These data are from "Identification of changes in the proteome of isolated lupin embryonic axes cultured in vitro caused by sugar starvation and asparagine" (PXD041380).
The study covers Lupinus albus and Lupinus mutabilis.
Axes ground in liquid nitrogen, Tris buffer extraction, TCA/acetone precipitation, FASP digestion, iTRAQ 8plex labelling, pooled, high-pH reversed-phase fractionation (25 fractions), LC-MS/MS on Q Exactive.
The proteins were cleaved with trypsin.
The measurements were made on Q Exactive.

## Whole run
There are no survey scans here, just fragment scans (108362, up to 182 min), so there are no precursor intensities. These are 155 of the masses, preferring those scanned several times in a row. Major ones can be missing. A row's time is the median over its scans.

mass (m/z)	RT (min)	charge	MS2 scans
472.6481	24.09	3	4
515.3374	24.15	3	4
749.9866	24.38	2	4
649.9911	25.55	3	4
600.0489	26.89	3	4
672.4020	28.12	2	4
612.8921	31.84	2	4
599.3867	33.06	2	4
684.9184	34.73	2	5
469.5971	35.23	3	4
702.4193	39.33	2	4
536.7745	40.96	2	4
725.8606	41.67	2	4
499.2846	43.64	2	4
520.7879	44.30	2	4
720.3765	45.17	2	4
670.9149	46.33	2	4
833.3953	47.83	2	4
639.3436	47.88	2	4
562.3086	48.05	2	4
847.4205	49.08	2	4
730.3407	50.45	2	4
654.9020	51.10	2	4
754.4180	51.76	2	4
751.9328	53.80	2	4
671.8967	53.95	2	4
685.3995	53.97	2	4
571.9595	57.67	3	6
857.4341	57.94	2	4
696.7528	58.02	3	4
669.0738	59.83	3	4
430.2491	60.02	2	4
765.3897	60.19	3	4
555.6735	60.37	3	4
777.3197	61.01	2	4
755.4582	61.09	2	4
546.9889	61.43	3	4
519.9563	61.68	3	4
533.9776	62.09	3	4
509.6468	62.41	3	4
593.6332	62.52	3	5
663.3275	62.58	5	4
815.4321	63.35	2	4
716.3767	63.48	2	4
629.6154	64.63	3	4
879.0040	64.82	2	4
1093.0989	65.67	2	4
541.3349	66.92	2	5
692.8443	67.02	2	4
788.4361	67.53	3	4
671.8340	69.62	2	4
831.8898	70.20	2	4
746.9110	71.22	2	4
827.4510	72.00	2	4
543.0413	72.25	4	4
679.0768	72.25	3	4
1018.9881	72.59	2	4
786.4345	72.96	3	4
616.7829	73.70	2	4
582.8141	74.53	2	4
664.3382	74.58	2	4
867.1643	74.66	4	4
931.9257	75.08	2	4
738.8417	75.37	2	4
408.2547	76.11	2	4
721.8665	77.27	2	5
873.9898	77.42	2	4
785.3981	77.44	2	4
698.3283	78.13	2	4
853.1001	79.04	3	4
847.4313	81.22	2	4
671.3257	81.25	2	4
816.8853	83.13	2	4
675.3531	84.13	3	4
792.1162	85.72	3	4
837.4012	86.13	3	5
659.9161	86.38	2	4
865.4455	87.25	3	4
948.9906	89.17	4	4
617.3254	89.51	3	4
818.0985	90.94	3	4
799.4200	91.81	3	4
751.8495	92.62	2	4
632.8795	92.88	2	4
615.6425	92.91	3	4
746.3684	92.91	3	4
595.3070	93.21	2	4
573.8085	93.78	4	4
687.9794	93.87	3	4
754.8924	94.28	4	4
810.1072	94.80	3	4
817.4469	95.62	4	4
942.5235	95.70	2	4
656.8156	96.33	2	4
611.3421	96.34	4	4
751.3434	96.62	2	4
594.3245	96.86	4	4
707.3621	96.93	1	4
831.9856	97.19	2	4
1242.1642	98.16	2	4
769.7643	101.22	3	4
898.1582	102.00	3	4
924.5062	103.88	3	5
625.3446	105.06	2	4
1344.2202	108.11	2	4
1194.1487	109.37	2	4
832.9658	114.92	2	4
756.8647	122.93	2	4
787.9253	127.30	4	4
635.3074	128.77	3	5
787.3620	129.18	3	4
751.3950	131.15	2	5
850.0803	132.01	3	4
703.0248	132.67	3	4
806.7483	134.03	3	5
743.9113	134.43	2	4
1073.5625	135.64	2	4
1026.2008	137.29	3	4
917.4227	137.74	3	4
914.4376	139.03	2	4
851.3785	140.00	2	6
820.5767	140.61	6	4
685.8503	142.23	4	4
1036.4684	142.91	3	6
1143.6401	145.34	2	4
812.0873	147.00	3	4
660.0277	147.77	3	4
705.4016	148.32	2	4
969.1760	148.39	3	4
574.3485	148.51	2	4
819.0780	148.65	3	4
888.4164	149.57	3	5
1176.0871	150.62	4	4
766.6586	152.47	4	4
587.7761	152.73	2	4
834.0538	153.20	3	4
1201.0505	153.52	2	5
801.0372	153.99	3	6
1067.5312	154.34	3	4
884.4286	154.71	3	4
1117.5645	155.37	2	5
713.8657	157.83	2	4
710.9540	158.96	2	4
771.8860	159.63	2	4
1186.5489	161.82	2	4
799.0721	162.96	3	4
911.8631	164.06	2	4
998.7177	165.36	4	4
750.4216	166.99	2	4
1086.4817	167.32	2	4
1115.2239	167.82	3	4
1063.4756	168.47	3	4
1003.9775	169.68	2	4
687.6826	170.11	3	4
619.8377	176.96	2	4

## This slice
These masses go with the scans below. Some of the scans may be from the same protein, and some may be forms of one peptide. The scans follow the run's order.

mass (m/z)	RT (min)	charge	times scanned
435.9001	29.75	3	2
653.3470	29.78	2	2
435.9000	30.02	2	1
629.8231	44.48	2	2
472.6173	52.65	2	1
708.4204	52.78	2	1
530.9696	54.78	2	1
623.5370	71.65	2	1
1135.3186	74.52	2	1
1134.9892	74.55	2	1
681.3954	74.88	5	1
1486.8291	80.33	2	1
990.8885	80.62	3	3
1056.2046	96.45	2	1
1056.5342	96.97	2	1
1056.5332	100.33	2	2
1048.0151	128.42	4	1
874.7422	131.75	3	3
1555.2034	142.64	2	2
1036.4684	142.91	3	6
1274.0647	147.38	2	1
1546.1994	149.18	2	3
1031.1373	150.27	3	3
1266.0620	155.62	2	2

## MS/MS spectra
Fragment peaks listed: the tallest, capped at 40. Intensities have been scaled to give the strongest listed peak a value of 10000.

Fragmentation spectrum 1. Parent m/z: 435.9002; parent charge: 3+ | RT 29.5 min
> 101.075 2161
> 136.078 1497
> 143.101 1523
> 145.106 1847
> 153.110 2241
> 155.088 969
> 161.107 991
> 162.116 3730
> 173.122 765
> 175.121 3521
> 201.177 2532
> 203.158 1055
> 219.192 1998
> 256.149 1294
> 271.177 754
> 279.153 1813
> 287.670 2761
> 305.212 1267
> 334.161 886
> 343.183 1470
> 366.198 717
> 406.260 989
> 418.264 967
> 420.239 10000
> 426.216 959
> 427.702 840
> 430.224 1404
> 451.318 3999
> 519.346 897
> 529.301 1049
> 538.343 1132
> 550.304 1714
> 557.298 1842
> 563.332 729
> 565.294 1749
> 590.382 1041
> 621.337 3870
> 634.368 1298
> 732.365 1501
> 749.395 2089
Proposed peptides: {"[iTRAQ8plex]-DHQADFLR": "99%"}
Interpreted peaks: 175.121: y1, 271.177: y2-NH3, 279.153: b2²⁺, 305.212: intact tag, 343.183: b3²⁺, 366.198: y6-H2O²⁺, 420.239: b1, 427.702: b5-NH3²⁺, 430.224: precursor-NH3³⁺, 529.301: a2, 550.304: y4, 557.298: b2, 621.337: y5, 732.365: y6-NH3, 749.395: y6

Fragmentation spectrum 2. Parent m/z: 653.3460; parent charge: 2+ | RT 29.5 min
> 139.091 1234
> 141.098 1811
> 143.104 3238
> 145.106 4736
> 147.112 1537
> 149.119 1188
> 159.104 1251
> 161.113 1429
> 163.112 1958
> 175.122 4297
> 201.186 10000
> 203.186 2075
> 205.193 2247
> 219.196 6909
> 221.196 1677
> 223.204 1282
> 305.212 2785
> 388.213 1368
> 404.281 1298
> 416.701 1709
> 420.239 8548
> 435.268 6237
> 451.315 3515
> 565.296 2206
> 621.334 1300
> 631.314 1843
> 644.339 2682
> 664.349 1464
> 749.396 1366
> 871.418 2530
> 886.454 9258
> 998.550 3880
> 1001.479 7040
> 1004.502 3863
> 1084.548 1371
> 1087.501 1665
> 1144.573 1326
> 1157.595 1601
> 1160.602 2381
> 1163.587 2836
The same neutral mass as scan 1, at another charge and at about the same time. Shared peaks include scan 1's b1, y1, y5 and y6.
Proposed peptides: {"[iTRAQ8plex]-DHQADFLR": "99%"}
Interpreted peaks: 175.122: y1, 305.212: intact tag, 420.239: b1, 435.268: y3, 621.334: y5, 644.339: precursor-H2O²⁺, 749.396: y6, 871.418: b5, 886.454: y7, 1001.479: b6-NH3

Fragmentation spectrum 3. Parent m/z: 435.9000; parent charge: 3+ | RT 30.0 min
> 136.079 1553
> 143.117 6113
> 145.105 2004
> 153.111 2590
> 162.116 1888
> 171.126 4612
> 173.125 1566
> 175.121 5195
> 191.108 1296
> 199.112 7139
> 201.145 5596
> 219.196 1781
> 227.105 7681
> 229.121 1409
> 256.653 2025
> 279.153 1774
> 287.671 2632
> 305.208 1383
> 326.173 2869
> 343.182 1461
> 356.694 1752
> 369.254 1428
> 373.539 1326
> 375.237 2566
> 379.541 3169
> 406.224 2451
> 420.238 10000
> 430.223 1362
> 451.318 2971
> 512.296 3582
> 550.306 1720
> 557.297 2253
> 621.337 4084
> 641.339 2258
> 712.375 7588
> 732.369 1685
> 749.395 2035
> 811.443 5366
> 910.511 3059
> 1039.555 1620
Same precursor as scan 1. Shared peaks include scan 1's b1, b2, b2²⁺, b3²⁺, y1, y4, y5 and y6.
Proposed peptides: {"[iTRAQ8plex]-DHQADFLR": "98%"}
Interpreted peaks: 175.121: y1, 279.153: b2²⁺, 343.182: b3²⁺, 420.238: b1, 430.223: precursor-NH3³⁺, 550.306: y4, 557.297: b2, 621.337: y5, 732.369: y6-NH3, 749.395: y6

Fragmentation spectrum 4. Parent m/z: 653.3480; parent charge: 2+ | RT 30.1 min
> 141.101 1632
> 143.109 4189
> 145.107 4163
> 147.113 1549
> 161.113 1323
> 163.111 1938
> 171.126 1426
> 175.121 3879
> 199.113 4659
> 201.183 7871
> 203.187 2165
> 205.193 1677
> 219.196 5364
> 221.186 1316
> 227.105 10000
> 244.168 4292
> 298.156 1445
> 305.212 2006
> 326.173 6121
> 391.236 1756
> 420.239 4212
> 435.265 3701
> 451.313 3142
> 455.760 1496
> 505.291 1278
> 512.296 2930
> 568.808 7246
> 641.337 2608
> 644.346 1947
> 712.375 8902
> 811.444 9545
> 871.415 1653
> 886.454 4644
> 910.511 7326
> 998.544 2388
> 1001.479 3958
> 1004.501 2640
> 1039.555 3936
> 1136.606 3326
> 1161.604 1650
The same precursor as scan 2. Recurring here: that scan's b1, b5, y1, y3 and y7.
Proposed peptides: {"[iTRAQ8plex]-DHQADFLR": "90%"}
Interpreted peaks: 175.121: y1, 305.212: intact tag, 420.239: b1, 435.265: y3, 644.346: precursor-H2O²⁺, 871.415: b5, 886.454: y7, 1001.479: b6-NH3

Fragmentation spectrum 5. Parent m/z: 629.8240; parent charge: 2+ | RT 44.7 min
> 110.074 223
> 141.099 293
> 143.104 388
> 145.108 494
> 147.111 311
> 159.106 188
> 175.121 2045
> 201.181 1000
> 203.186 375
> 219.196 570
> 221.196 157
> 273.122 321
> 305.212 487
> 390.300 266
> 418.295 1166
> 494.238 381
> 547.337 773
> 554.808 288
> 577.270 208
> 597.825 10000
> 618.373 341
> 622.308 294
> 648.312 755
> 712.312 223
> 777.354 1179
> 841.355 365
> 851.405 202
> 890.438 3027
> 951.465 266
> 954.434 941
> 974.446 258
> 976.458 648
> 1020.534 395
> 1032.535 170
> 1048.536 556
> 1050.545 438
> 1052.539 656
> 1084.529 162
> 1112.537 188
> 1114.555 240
Proposed peptides: {"[iTRAQ8plex]-LEAM[Oxidation]GFDR": "99%"}
Interpreted peaks: 175.121: y1, 273.122: y2-NH3, 305.212: intact tag, 390.300: a1, 418.295: b1, 494.238: y4, 547.337: b2, 577.270: y5-CH4SO, 597.825: precursor-CH4SO²⁺, 618.373: b3, 648.312: y6-CH4SO, 712.312: y6, 777.354: y7-CH4SO, 841.355: y7, 1020.534: b7-CH4SO, 1084.529: b7

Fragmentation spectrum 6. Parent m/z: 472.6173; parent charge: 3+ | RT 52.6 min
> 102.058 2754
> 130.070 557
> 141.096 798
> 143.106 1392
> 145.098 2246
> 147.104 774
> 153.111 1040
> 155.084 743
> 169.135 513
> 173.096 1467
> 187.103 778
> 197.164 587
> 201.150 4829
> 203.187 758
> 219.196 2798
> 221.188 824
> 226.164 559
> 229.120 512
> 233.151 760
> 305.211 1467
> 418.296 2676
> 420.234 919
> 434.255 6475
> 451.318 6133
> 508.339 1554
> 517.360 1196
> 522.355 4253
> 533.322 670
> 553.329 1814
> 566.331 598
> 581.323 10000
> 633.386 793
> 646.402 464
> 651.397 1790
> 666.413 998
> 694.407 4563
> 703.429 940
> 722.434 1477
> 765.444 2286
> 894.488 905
Proposed peptides: {"[iTRAQ8plex]-EFLAEAK[iTRAQ8plex]": "99%"}
Interpreted peaks: 226.164: y1²⁺, 305.211: intact tag, 434.255: b1, 451.318: y1, 522.355: y2, 553.329: a2, 581.323: b2, 633.386: y3-H2O, 651.397: y3, 666.413: a3, 694.407: b3, 722.434: y4, 765.444: b4, 894.488: b5

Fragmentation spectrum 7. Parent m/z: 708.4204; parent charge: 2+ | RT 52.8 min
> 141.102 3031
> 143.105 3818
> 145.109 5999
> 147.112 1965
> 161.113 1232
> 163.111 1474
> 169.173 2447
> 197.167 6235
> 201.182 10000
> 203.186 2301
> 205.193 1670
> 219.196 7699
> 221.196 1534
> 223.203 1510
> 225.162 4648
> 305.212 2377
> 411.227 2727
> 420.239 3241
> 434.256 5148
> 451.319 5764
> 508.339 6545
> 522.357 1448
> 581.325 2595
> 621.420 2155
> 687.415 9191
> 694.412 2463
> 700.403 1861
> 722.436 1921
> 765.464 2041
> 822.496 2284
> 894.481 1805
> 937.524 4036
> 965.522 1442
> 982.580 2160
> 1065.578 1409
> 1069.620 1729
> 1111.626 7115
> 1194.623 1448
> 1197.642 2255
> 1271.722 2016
The same neutral mass as scan 6, at another charge and at about the same time. The peaks in common include scan 6's b1, b2, b3, b5, y1, y2 and y4.
Proposed peptides: {"[iTRAQ8plex]-EFLAEAK[iTRAQ8plex]": "99%"}
Interpreted peaks: 305.212: intact tag, 434.256: b1, 451.319: y1, 522.357: y2, 581.325: b2, 694.412: b3, 722.436: y4, 894.481: b5, 965.522: b6

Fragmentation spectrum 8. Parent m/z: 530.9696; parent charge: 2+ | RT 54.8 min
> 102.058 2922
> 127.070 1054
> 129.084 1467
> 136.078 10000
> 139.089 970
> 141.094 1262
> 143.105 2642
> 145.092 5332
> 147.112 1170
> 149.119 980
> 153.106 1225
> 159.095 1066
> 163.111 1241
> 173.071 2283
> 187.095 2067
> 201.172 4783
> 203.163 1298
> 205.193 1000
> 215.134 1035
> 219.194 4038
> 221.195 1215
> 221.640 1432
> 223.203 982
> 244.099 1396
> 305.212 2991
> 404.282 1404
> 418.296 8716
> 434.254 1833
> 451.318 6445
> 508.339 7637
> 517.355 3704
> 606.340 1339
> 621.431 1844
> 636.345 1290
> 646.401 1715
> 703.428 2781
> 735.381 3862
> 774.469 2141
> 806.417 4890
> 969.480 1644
Proposed peptides: no confident match

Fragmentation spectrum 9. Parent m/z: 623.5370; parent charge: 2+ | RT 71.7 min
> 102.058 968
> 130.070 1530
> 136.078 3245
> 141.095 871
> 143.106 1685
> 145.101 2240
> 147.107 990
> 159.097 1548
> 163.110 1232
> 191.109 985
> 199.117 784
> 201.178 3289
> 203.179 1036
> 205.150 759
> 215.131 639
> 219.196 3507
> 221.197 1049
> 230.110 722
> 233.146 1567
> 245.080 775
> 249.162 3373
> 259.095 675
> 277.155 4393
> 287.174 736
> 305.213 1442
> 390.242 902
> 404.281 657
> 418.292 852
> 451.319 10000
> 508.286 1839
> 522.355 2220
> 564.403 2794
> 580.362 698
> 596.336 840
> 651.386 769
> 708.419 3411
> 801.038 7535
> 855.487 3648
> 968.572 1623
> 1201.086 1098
Proposed peptides: no confident match

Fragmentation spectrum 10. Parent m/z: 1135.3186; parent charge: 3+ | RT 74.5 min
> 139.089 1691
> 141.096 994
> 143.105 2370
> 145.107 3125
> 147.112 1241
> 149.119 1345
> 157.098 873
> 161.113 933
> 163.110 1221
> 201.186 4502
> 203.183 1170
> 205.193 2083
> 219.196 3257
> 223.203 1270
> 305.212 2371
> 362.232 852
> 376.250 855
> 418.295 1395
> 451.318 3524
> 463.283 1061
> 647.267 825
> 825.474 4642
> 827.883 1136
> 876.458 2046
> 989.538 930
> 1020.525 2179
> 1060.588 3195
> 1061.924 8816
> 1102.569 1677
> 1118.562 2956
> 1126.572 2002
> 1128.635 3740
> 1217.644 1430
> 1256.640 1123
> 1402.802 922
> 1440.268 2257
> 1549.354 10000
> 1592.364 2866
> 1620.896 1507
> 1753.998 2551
Proposed peptides: {"[iTRAQ8plex]-GTHFEIEVK[iTRAQ8plex]PEDTISEVK[iTRAQ8plex]K[iTRAQ8plex] picked at isotope +1": "90%"}
Interpreted peaks: 305.212: intact tag, 362.232: b1, 451.318: y1, 463.283: b2, 825.474: b9²⁺, 876.458: b5, 989.538: b6, 1118.562: b7, 1217.644: b8, 1753.998: y10

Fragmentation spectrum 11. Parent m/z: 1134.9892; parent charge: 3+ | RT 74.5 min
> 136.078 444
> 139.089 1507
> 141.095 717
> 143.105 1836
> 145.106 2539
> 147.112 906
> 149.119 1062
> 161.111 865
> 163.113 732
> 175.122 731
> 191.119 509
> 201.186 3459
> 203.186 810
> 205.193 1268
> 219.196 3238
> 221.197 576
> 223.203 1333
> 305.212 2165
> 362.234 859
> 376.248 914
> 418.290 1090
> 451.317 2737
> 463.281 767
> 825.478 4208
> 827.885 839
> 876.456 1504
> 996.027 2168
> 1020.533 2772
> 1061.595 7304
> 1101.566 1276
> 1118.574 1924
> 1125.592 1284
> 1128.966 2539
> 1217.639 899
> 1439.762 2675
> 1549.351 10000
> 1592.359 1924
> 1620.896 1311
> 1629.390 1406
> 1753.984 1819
Proposed peptides: {"[iTRAQ8plex]-GTHFEIEVK[iTRAQ8plex]PEDTISEVK[iTRAQ8plex]K[iTRAQ8plex]": "90%"}
Interpreted peaks: 305.212: intact tag, 362.234: b1, 451.317: y1, 463.281: b2, 825.478: b9²⁺, 876.456: b5, 996.027: b12²⁺, 1118.574: b7, 1128.966: precursor-H2O³⁺, 1217.639: b8, 1753.984: y10

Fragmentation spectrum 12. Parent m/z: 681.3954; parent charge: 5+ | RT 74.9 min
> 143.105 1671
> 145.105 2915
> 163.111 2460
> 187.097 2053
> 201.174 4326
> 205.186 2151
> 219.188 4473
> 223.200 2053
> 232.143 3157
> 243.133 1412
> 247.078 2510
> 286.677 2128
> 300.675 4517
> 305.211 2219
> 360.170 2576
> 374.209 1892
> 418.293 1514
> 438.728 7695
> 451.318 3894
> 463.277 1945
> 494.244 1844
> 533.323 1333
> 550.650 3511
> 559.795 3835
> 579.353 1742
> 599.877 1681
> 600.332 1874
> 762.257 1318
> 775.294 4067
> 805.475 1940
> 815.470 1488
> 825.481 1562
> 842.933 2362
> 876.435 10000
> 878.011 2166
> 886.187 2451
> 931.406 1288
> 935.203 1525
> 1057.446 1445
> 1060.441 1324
The same neutral mass as scan 11, in a different charge state and at about the same time. Recurring here: scan 11's b2, b9²⁺ and y1.
Proposed peptides: {"[iTRAQ8plex]-GTHFEIEVK[iTRAQ8plex]PEDTISEVK[iTRAQ8plex]K[iTRAQ8plex]": "99%"}
Interpreted peaks: 243.133: int EI, 300.675: b3²⁺, 305.211: intact tag, 374.209: b4²⁺, 438.728: b5²⁺, 451.318: y1, 463.277: b2, 550.650: b9³⁺, 559.795: b7²⁺, 599.877: y5²⁺, 600.332: b3, 805.475: y13³⁺, 825.481: b9²⁺, 876.435: b5, 886.187: y15³⁺, 935.203: y16³⁺

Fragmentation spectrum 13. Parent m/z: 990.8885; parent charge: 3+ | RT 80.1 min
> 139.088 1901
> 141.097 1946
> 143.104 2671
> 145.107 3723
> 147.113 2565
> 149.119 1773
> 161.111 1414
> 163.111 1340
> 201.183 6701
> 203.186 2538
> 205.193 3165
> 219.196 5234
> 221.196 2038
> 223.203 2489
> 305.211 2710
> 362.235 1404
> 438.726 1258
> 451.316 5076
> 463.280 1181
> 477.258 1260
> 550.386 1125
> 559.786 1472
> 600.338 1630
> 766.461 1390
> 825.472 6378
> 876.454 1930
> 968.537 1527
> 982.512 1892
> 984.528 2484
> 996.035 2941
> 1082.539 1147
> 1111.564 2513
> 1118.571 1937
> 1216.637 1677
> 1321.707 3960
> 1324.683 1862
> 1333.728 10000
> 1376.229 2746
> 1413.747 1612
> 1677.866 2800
Against scan 12, the neutral mass is about 432.30 Da lighter. The peaks in common include scan 12's b2, b3, b5, b5²⁺, b7²⁺, b9²⁺ and y1.
Proposed peptides: {"[iTRAQ8plex]-GTHFEIEVK[iTRAQ8plex]PEDTISEVK[iTRAQ8plex]": "99%"}
Interpreted peaks: 305.211: intact tag, 362.235: b1, 438.726: b5²⁺, 451.316: y1, 463.280: b2, 550.386: y2, 559.786: b7²⁺, 600.338: b3, 766.461: y4, 825.472: b9²⁺, 876.454: b5, 996.035: b12²⁺, 1118.571: b7, 1321.707: y9

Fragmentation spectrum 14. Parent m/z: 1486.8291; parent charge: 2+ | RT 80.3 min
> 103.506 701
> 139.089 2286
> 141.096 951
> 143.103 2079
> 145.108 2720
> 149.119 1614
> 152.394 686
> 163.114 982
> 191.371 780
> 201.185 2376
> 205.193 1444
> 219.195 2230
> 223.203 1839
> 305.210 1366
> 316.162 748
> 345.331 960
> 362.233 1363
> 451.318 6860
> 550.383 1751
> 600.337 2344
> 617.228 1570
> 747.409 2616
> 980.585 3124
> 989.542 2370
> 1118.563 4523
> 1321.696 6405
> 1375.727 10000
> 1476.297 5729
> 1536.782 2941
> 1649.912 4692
Proposed peptides: {"[iTRAQ8plex]-GTHFEIEVK[iTRAQ8plex]PEDTISEVK[iTRAQ8plex] picked at isotope +2": "99%"}
Interpreted peaks: 305.210: intact tag, 362.233: b1, 451.318: y1, 550.383: y2, 600.337: b3, 747.409: b4, 980.585: y6, 989.542: b6, 1118.563: b7, 1321.696: y9, 1649.912: b9

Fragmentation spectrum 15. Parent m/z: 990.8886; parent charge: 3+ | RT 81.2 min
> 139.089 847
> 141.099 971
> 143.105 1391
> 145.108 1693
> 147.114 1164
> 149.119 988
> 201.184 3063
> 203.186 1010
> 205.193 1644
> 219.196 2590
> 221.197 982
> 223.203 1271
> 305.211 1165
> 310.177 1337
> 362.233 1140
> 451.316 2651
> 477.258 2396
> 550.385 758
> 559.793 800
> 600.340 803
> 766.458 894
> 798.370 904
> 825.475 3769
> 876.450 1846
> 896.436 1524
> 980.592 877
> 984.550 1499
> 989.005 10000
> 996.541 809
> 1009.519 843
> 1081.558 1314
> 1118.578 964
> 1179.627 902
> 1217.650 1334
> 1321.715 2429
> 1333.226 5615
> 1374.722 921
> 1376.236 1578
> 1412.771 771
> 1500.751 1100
Same precursor as scan 13. Shared peaks include scan 13's b5, b7, b7²⁺, b9²⁺, y1, y2, y4 and y9.
Proposed peptides: {"[iTRAQ8plex]-GTHFEIEVK[iTRAQ8plex]PEDTISEVK[iTRAQ8plex]": "99%"}
Interpreted peaks: 305.211: intact tag, 362.233: b1, 451.316: y1, 550.385: y2, 559.793: b7²⁺, 600.340: b3, 766.458: y4, 825.475: b9²⁺, 876.450: b5, 980.592: y6, 1118.578: b7, 1217.650: b8, 1321.715: y9

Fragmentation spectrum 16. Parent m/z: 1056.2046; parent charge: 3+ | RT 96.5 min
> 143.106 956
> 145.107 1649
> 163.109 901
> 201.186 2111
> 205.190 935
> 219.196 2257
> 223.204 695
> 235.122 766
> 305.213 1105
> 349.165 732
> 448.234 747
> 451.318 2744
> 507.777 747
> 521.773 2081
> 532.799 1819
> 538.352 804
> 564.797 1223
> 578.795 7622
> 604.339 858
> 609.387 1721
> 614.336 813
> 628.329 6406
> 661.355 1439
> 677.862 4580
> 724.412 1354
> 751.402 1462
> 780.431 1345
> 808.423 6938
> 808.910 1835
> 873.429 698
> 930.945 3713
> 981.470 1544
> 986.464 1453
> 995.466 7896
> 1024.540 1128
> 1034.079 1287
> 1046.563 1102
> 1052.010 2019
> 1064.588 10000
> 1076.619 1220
Proposed peptides: {"[iTRAQ8plex]-NNAGFPHNVVFDEDEIPSGVDASK[iTRAQ8plex]": "99%"}
Interpreted peaks: 305.213: intact tag, 349.165: int PHN, 451.318: y1, 521.773: b7²⁺, 532.799: y8²⁺, 538.352: y2, 578.795: b8²⁺, 604.339: b3, 609.387: y3, 628.329: b9²⁺, 661.355: b4, 677.862: b10²⁺, 724.412: y4, 751.402: b11²⁺, 780.431: a5, 808.423: b5, 808.910: b12²⁺, 873.429: b13²⁺, 930.945: b14²⁺, 986.464: b15-H2O²⁺, 995.466: b15²⁺, 1052.010: b16²⁺, 1064.588: y8

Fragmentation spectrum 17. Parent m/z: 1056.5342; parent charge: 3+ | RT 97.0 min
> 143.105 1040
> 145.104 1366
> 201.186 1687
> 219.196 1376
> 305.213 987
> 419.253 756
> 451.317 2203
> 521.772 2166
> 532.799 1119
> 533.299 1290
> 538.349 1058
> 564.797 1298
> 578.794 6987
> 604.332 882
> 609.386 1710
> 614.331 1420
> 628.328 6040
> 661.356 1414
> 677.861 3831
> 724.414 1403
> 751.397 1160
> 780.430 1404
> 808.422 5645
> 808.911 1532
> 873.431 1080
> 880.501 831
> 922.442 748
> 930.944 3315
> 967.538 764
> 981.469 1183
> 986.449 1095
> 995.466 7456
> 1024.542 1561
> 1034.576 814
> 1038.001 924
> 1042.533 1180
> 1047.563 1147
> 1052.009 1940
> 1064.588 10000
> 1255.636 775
Proposed peptides: {"[iTRAQ8plex]-NNAGFPHNVVFDEDEIPSGVDASK[iTRAQ8plex] picked at isotope +1": "99%"}
Interpreted peaks: 305.213: intact tag, 419.253: b1, 451.317: y1, 521.772: b7²⁺, 532.799: y8²⁺, 533.299: b2, 538.349: y2, 578.794: b8²⁺, 604.332: b3, 609.386: y3, 628.328: b9²⁺, 661.356: b4, 677.861: b10²⁺, 724.414: y4, 751.397: b11²⁺, 780.430: a5, 808.422: b5, 808.911: b12²⁺, 873.431: b13²⁺, 880.501: y6, 930.944: b14²⁺, 967.538: y7, 986.449: b15-H2O²⁺, 995.466: b15²⁺, 1042.533: b7, 1047.563: y8-NH3, 1052.009: b16²⁺, 1064.588: y8, 1255.636: b9

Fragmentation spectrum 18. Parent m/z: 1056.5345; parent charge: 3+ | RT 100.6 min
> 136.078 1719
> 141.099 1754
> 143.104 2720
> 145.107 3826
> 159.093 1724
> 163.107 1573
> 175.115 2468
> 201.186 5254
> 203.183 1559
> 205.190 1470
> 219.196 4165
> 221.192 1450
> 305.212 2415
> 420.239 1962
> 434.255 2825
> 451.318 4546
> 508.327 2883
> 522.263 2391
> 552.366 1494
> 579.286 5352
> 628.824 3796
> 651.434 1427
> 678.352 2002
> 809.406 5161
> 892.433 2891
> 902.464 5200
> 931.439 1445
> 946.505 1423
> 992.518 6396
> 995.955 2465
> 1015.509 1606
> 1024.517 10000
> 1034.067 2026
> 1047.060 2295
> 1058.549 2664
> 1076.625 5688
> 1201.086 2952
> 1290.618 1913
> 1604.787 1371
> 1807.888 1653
Compared with scan 16, the neutral mass is about 0.99 Da heavier. Shared peaks include that scan's y1. Shifted by that mass, divided by the ion's charge: that scan's b5 to 809.406, b7²⁺ to 522.263, b8²⁺ to 579.286, b9²⁺ to 628.824, b10²⁺ to 678.352.
Proposed peptides: {"[iTRAQ8plex]-N[Deamidated]NAGFPHNVVFDEDEIPSGVDASK[iTRAQ8plex]": "85%"}
Interpreted peaks: 305.212: intact tag, 420.239: b1, 451.318: y1, 522.263: b7²⁺, 579.286: b8²⁺, 628.824: b9²⁺, 678.352: b10²⁺, 809.406: b5, 931.439: b14²⁺, 995.955: b15²⁺

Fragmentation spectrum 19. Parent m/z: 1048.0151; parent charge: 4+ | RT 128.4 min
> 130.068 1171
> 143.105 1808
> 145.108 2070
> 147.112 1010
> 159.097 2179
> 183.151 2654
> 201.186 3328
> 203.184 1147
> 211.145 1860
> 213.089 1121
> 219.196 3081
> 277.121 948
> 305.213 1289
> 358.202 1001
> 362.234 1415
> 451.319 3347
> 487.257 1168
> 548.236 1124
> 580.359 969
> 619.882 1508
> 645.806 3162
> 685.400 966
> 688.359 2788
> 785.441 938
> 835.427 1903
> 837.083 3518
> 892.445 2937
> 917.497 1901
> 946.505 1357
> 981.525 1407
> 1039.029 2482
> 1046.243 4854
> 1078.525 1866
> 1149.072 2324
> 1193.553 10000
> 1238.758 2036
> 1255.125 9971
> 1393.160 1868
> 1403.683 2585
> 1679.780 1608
Proposed peptides: {"[iTRAQ8plex]-GPNDFGWDPIFQ[Deamidated]PDGYDQTYAEMPK[iTRAQ8plex]EEK[iTRAQ8plex] picked at isotope +1": "90%"}
Interpreted peaks: 211.145: int PI, 277.121: int FQ[Deamidated], 305.213: intact tag, 362.234: b1, 451.319: y1, 487.257: int PIFQ[Deamidated], 580.359: y2, 619.882: y5²⁺, 685.400: y6²⁺, 688.359: b4, 785.441: y8²⁺, 835.427: b5, 837.083: y16³⁺, 892.445: b6, 917.497: y10²⁺, 981.525: y11²⁺, 1039.029: y12²⁺, 1078.525: b7, 1149.072: y14²⁺, 1193.553: b8, 1238.758: y5, 1255.125: y16²⁺, 1393.160: y18²⁺, 1403.683: b10, 1679.780: b12

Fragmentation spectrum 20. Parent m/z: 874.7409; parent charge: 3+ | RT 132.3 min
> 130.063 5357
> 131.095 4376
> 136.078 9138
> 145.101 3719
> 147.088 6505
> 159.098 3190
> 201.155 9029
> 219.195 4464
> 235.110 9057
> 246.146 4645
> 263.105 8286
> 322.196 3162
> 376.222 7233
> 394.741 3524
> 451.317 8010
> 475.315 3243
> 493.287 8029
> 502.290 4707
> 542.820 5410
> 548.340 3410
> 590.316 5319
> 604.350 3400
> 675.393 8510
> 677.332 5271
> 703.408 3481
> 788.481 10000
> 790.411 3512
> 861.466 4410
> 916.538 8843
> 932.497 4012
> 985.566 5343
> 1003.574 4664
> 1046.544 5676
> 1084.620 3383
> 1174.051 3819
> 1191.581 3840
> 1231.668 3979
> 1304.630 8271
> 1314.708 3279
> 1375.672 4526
Proposed peptides: {"[iTRAQ8plex]-NEELAANYLLDHMHEFDEQ": "90%"}
Interpreted peaks: 136.078: immonium Y, 677.332: b3, 790.411: b4, 861.466: b5, 932.497: b6, 1046.544: b7, 1174.051: b17²⁺, 1191.581: b8-H2O

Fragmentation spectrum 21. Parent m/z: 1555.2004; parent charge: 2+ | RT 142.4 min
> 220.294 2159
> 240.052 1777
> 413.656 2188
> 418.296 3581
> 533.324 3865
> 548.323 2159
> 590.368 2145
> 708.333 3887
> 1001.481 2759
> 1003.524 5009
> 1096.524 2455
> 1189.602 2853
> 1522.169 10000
Proposed peptides: {"[iTRAQ8plex]-LDQVQDWLYM[Oxidation]DGEDANADEFQER picked at isotope +2": "55%"}
Interpreted peaks: 418.296: b1, 533.324: b2, 708.333: y5, 1003.524: b6, 1189.602: b7

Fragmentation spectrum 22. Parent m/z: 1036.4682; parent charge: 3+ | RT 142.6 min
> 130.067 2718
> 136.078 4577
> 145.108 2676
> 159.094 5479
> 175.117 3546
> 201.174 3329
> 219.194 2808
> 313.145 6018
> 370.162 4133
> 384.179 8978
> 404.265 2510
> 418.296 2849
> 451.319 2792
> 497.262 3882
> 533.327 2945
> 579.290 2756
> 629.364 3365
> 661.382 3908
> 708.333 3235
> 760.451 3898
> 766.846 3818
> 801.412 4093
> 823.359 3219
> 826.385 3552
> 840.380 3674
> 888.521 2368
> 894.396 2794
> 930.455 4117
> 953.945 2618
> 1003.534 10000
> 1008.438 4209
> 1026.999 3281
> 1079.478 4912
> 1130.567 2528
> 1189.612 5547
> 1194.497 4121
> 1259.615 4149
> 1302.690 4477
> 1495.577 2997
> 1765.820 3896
Proposed peptides: {"[iTRAQ8plex]-LDQVQDWLYM[Oxidation]DGEDANADEFQER": "99%"}
Interpreted peaks: 136.078: immonium Y, 159.094: immonium W, 175.117: y1, 418.296: b1, 533.327: b2, 579.290: y4, 661.382: b3, 708.333: y5, 760.451: b4, 823.359: y6, 888.521: b5, 894.396: y7, 1003.534: b6, 1008.438: y8, 1079.478: y9, 1189.612: b7, 1194.497: y10, 1302.690: b8, 1495.577: y13

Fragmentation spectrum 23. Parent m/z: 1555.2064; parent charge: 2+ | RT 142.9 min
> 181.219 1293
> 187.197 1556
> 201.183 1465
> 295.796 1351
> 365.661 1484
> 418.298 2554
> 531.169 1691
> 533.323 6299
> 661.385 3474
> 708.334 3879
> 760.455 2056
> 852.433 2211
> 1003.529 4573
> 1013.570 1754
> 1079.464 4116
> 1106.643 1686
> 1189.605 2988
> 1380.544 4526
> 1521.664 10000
Proposed peptides: {"[iTRAQ8plex]-LDQVQDWLYM[Oxidation]DGEDANADEFQER picked at isotope +2": "90%"}
Interpreted peaks: 418.298: b1, 533.323: b2, 661.385: b3, 708.334: y5, 760.455: b4, 1003.529: b6, 1079.464: y9, 1189.605: b7, 1380.544: y12

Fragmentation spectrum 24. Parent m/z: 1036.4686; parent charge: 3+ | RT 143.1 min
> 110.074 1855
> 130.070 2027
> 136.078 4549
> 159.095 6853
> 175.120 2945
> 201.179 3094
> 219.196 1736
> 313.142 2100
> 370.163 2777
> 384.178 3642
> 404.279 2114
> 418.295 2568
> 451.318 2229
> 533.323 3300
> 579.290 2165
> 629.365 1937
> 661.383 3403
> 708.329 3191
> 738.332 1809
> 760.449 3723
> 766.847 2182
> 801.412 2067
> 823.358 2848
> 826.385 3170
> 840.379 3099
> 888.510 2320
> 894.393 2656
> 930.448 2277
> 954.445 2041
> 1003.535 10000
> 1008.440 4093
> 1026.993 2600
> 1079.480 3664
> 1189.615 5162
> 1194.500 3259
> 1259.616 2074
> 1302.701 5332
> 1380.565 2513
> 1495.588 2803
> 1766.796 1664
Same precursor as scan 22. Shared peaks include scan 22's y4, y5, y6, y7, y8, y9, y10 and y13.
Proposed peptides: {"[iTRAQ8plex]-LDQVQDWLYM[Oxidation]DGEDANADEFQER": "99%"}
Interpreted peaks: 136.078: immonium Y, 175.120: y1, 418.295: b1, 533.323: b2, 579.290: y4, 661.383: b3, 708.329: y5, 760.449: b4, 823.358: y6, 888.510: b5, 894.393: y7, 1003.535: b6, 1008.440: y8, 1079.480: y9, 1189.615: b7, 1194.500: y10, 1302.701: b8, 1380.565: y12, 1495.588: y13

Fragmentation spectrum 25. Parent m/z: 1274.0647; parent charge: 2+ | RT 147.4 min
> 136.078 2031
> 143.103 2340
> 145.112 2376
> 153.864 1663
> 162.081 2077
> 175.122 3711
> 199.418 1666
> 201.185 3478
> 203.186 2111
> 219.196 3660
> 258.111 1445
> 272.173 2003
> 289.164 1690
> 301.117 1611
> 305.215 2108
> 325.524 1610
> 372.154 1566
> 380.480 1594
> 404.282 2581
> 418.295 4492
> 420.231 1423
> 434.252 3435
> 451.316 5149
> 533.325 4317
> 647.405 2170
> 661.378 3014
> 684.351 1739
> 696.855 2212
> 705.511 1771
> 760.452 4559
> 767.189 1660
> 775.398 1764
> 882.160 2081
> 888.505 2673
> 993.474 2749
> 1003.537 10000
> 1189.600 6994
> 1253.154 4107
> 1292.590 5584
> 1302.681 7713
Compared with scan 22, the neutral mass is about 560.27 Da lighter. Shared peaks include scan 22's b1, b2, b3, b4, b5, b6, b7 and b8.
Proposed peptides: {"[iTRAQ8plex]-LDQVQDWLYM[Oxidation]DGEDANADE": "85%"}
Interpreted peaks: 136.078: immonium Y, 418.295: b1, 533.325: b2, 661.378: b3, 760.452: b4, 888.505: b5, 1003.537: b6, 1189.600: b7, 1302.681: b8

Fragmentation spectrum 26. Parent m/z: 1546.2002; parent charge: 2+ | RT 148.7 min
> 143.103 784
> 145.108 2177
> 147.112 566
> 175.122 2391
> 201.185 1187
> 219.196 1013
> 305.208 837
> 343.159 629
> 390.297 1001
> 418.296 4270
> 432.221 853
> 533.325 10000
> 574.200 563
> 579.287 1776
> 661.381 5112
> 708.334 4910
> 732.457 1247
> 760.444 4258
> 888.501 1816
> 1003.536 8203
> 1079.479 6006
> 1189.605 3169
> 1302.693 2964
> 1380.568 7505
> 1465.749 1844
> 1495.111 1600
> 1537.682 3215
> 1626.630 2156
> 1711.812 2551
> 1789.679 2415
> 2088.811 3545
Compared with scan 22, the neutral mass is about 16.00 Da lighter. Recurring here: that scan's b5, b6, b7, b8, y1, y4, y5 and y9.
Proposed peptides: {"[iTRAQ8plex]-LDQVQDWLYMDGEDANADEFQER": "99%"}
Interpreted peaks: 175.122: y1, 343.159: int DQV, 390.297: a1, 418.296: b1, 432.221: y3, 533.325: b2, 579.287: y4, 661.381: b3, 708.334: y5, 732.457: a4, 760.444: b4, 888.501: b5, 1003.536: b6, 1079.479: y9, 1189.605: b7, 1302.693: b8, 1380.568: y12, 1465.749: b9, 1537.682: precursor-NH3²⁺, 1626.630: y14, 1711.812: b11, 1789.679: y15

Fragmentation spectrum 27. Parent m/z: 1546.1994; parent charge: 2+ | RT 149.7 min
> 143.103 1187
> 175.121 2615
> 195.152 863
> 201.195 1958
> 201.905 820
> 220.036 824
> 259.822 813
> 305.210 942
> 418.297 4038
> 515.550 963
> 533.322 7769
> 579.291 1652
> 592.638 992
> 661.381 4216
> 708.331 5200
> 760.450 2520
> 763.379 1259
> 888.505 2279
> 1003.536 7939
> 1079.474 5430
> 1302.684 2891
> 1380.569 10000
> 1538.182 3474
The same precursor as scan 26. Shared peaks include scan 26's b5, b6, b8, y1, y4, y5, y9 and y12.
Proposed peptides: {"[iTRAQ8plex]-LDQVQDWLYMDGEDANADEFQER": "99%"}
Interpreted peaks: 175.121: y1, 305.210: intact tag, 418.297: b1, 533.322: b2, 579.291: y4, 661.381: b3, 708.331: y5, 760.450: b4, 888.505: b5, 1003.536: b6, 1079.474: y9, 1302.684: b8, 1380.569: y12

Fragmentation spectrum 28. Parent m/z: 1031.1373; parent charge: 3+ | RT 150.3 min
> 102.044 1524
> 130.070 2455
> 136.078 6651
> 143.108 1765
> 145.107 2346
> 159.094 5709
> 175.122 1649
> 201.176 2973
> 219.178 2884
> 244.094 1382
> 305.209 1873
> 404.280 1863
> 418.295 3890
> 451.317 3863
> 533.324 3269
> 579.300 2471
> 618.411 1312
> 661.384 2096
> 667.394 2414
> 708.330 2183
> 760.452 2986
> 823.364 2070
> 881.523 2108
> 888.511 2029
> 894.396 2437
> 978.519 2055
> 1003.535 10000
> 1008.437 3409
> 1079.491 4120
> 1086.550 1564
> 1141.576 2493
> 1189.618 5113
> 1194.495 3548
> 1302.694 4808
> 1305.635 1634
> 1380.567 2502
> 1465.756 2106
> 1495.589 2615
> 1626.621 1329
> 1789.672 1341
Same neutral mass as scan 26, in a different charge state, but 2 min later. Shared peaks include scan 26's b9, y1, y4, y5, y9, y12, y14 and y15.
Proposed peptides: {"[iTRAQ8plex]-LDQVQDWLYMDGEDANADEFQER": "99%"}
Interpreted peaks: 136.078: immonium Y, 159.094: immonium W, 175.122: y1, 244.094: int DQ, 418.295: b1, 533.324: b2, 579.300: y4, 661.384: b3, 708.330: y5, 760.452: b4, 823.364: y6, 888.511: b5, 894.396: y7, 1003.535: b6, 1008.437: y8, 1079.491: y9, 1189.618: b7, 1194.495: y10, 1302.694: b8, 1380.567: y12, 1465.756: b9, 1495.589: y13, 1626.621: y14, 1789.672: y15

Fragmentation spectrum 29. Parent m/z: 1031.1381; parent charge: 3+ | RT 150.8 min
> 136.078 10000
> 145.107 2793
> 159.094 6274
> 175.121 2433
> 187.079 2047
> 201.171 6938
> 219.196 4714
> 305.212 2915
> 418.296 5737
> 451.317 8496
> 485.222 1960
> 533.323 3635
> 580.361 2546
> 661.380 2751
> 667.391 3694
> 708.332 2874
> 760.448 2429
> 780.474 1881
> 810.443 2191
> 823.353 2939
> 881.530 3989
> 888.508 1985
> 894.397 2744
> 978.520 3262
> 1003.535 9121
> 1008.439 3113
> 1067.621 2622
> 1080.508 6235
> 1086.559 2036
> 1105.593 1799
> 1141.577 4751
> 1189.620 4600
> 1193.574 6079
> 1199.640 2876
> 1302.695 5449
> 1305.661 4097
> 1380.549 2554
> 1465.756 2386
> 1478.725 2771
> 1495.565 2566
The same precursor as scan 28. The peaks in common include that scan's b8, b9, y1, y5, y6, y7, y8 and y12.
Proposed peptides: {"[iTRAQ8plex]-LDQVQDWLYMDGEDANADEFQER": "99%"}
Interpreted peaks: 136.078: immonium Y, 159.094: immonium W, 175.121: y1, 305.212: intact tag, 418.296: b1, 533.323: b2, 661.380: b3, 708.332: y5, 760.448: b4, 823.353: y6, 888.508: b5, 894.397: y7, 1003.535: b6, 1008.439: y8, 1189.620: b7, 1302.695: b8, 1380.549: y12, 1465.756: b9

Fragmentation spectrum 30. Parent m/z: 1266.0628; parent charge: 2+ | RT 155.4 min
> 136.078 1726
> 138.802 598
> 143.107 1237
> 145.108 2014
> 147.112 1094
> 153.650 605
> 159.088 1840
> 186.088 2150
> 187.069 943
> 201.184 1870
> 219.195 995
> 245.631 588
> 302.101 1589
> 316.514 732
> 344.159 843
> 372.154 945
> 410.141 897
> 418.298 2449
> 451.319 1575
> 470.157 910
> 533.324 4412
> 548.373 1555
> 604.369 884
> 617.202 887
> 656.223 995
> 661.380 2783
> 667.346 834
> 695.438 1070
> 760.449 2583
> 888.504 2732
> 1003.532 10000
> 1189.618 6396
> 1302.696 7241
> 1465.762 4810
Compared with scan 25, this peptide measures about 16.00 Da lighter. Shared peaks include scan 25's b1, b2, b3, b4, b5, b6, b7 and b8.
Proposed peptides: {"[iTRAQ8plex]-LDQVQDWLYMDGEDANADE": "99%"}
Interpreted peaks: 136.078: immonium Y, 186.088: int AN, 187.069: int GE, 418.298: b1, 533.324: b2, 617.202: y6-NH3, 661.380: b3, 760.449: b4, 888.504: b5, 1003.532: b6, 1189.618: b7, 1302.696: b8, 1465.762: b9

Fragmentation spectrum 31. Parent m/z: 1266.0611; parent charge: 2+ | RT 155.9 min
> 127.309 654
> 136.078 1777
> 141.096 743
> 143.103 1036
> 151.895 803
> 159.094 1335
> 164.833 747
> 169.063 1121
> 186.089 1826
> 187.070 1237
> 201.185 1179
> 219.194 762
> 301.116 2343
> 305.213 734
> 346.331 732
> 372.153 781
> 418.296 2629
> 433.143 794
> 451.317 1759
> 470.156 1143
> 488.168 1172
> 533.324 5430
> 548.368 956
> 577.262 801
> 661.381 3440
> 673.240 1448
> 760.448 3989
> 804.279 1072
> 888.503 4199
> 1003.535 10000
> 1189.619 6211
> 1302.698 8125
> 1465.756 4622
The same precursor as scan 30. The peaks in common include scan 30's b2, b3, b4, b5, b6, b7, b8 and b9.
Proposed peptides: {"[iTRAQ8plex]-LDQVQDWLYMDGEDANADE": "99%"}
Interpreted peaks: 136.078: immonium Y, 159.094: immonium W, 186.089: int AN, 187.070: int GE, 301.116: int DAN, 305.213: intact tag, 372.153: int DANA, 418.296: b1, 533.324: b2, 661.381: b3, 760.448: b4, 888.503: b5, 1003.535: b6, 1189.619: b7, 1302.698: b8, 1465.756: b9

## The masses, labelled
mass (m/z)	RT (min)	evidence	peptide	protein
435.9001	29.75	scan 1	[iTRAQ8plex]-DHQADFLR	Ubiquitin receptor RAD23 (A0A6A4NF66)
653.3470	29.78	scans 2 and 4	[iTRAQ8plex]-DHQADFLR	Ubiquitin receptor RAD23 (A0A6A4NF66)
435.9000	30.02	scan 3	[iTRAQ8plex]-DHQADFLR	Ubiquitin receptor RAD23 (A0A6A4NF66)
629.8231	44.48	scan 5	[iTRAQ8plex]-LEAM[Oxidation]GFDR	Ubiquitin receptor RAD23 (A0A6A4NF66)
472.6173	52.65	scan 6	[iTRAQ8plex]-EFLAEAK[iTRAQ8plex]	Putative Heat shock protein 70 family (A0A6A5N8J7)
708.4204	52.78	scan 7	[iTRAQ8plex]-EFLAEAK[iTRAQ8plex]	Putative Heat shock protein 70 family (A0A6A5N8J7)
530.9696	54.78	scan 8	unassigned	-
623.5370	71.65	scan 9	unassigned	-
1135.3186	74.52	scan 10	[iTRAQ8plex]-GTHFEIEVK[iTRAQ8plex]PEDTISEVK[iTRAQ8plex]K[iTRAQ8plex] picked at isotope +1	Ubiquitin receptor RAD23 (A0A6A4NF66)
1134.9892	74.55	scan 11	[iTRAQ8plex]-GTHFEIEVK[iTRAQ8plex]PEDTISEVK[iTRAQ8plex]K[iTRAQ8plex]	Ubiquitin receptor RAD23 (A0A6A4NF66)
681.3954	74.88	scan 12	[iTRAQ8plex]-GTHFEIEVK[iTRAQ8plex]PEDTISEVK[iTRAQ8plex]K[iTRAQ8plex]	Ubiquitin receptor RAD23 (A0A6A4NF66)
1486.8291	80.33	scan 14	[iTRAQ8plex]-GTHFEIEVK[iTRAQ8plex]PEDTISEVK[iTRAQ8plex] picked at isotope +2	Ubiquitin receptor RAD23 (A0A6A4NF66)
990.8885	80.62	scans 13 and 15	[iTRAQ8plex]-GTHFEIEVK[iTRAQ8plex]PEDTISEVK[iTRAQ8plex]	Ubiquitin receptor RAD23 (A0A6A4NF66)
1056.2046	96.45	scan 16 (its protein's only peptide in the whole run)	[iTRAQ8plex]-NNAGFPHNVVFDEDEIPSGVDASK[iTRAQ8plex]	Plastocyanin (A0A6A4QVJ7) (rests on one peptide)
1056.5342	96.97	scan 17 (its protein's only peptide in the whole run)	[iTRAQ8plex]-NNAGFPHNVVFDEDEIPSGVDASK[iTRAQ8plex] picked at isotope +1	Plastocyanin (A0A6A4QVJ7) (rests on one peptide)
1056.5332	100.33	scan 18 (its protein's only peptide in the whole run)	[iTRAQ8plex]-N[Deamidated]NAGFPHNVVFDEDEIPSGVDASK[iTRAQ8plex]	Plastocyanin (A0A6A4QVJ7) (rests on one peptide)
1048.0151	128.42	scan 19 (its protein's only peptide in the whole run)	[iTRAQ8plex]-GPNDFGWDPIFQ[Deamidated]PDGYDQTYAEMPK[iTRAQ8plex]EEK[iTRAQ8plex] picked at isotope +1	Inosine triphosphate pyrophosphatase (A0AAV1Y3F1) (rests on one peptide)
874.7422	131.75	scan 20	[iTRAQ8plex]-NEELAANYLLDHMHEFDEQ	Ubiquitin receptor RAD23 (A0A6A4NF66)
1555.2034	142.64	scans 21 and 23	[iTRAQ8plex]-LDQVQDWLYM[Oxidation]DGEDANADEFQER picked at isotope +2	Putative Heat shock protein 70 family (A0A6A5N8J7)
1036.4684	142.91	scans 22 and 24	[iTRAQ8plex]-LDQVQDWLYM[Oxidation]DGEDANADEFQER	Putative Heat shock protein 70 family (A0A6A5N8J7)
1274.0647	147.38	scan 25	[iTRAQ8plex]-LDQVQDWLYM[Oxidation]DGEDANADE	Putative Heat shock protein 70 family (A0A6A5N8J7)
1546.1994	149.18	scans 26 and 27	[iTRAQ8plex]-LDQVQDWLYMDGEDANADEFQER	Putative Heat shock protein 70 family (A0A6A5N8J7)
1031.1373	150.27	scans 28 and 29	[iTRAQ8plex]-LDQVQDWLYMDGEDANADEFQER	Putative Heat shock protein 70 family (A0A6A5N8J7)
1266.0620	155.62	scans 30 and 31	[iTRAQ8plex]-LDQVQDWLYMDGEDANADE	Putative Heat shock protein 70 family (A0A6A5N8J7)

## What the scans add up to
- Scans 1, 2, 3, 4, 5, 10, 11, 12, 13, 14, 15 and 20: 5 peptides of Ubiquitin receptor RAD23 (Lalb_Chr21g0308981, A0A6A4NF66, Lupinus albus). These scans cover residues 10-28, 321-328, 366-373 and 386-404 of its 404 residues.
- Scans 6, 7, 22, 23, 24, 25, 26, 27, 28, 29, 30 and 31: 3 peptides of Putative Heat shock protein 70 family (Lalb_Chr22g0360831, A0A6A5N8J7, Lupinus albus). These scans cover residues 642-648 and 704-726 of its 896 residues. Scan 21 may belong here too.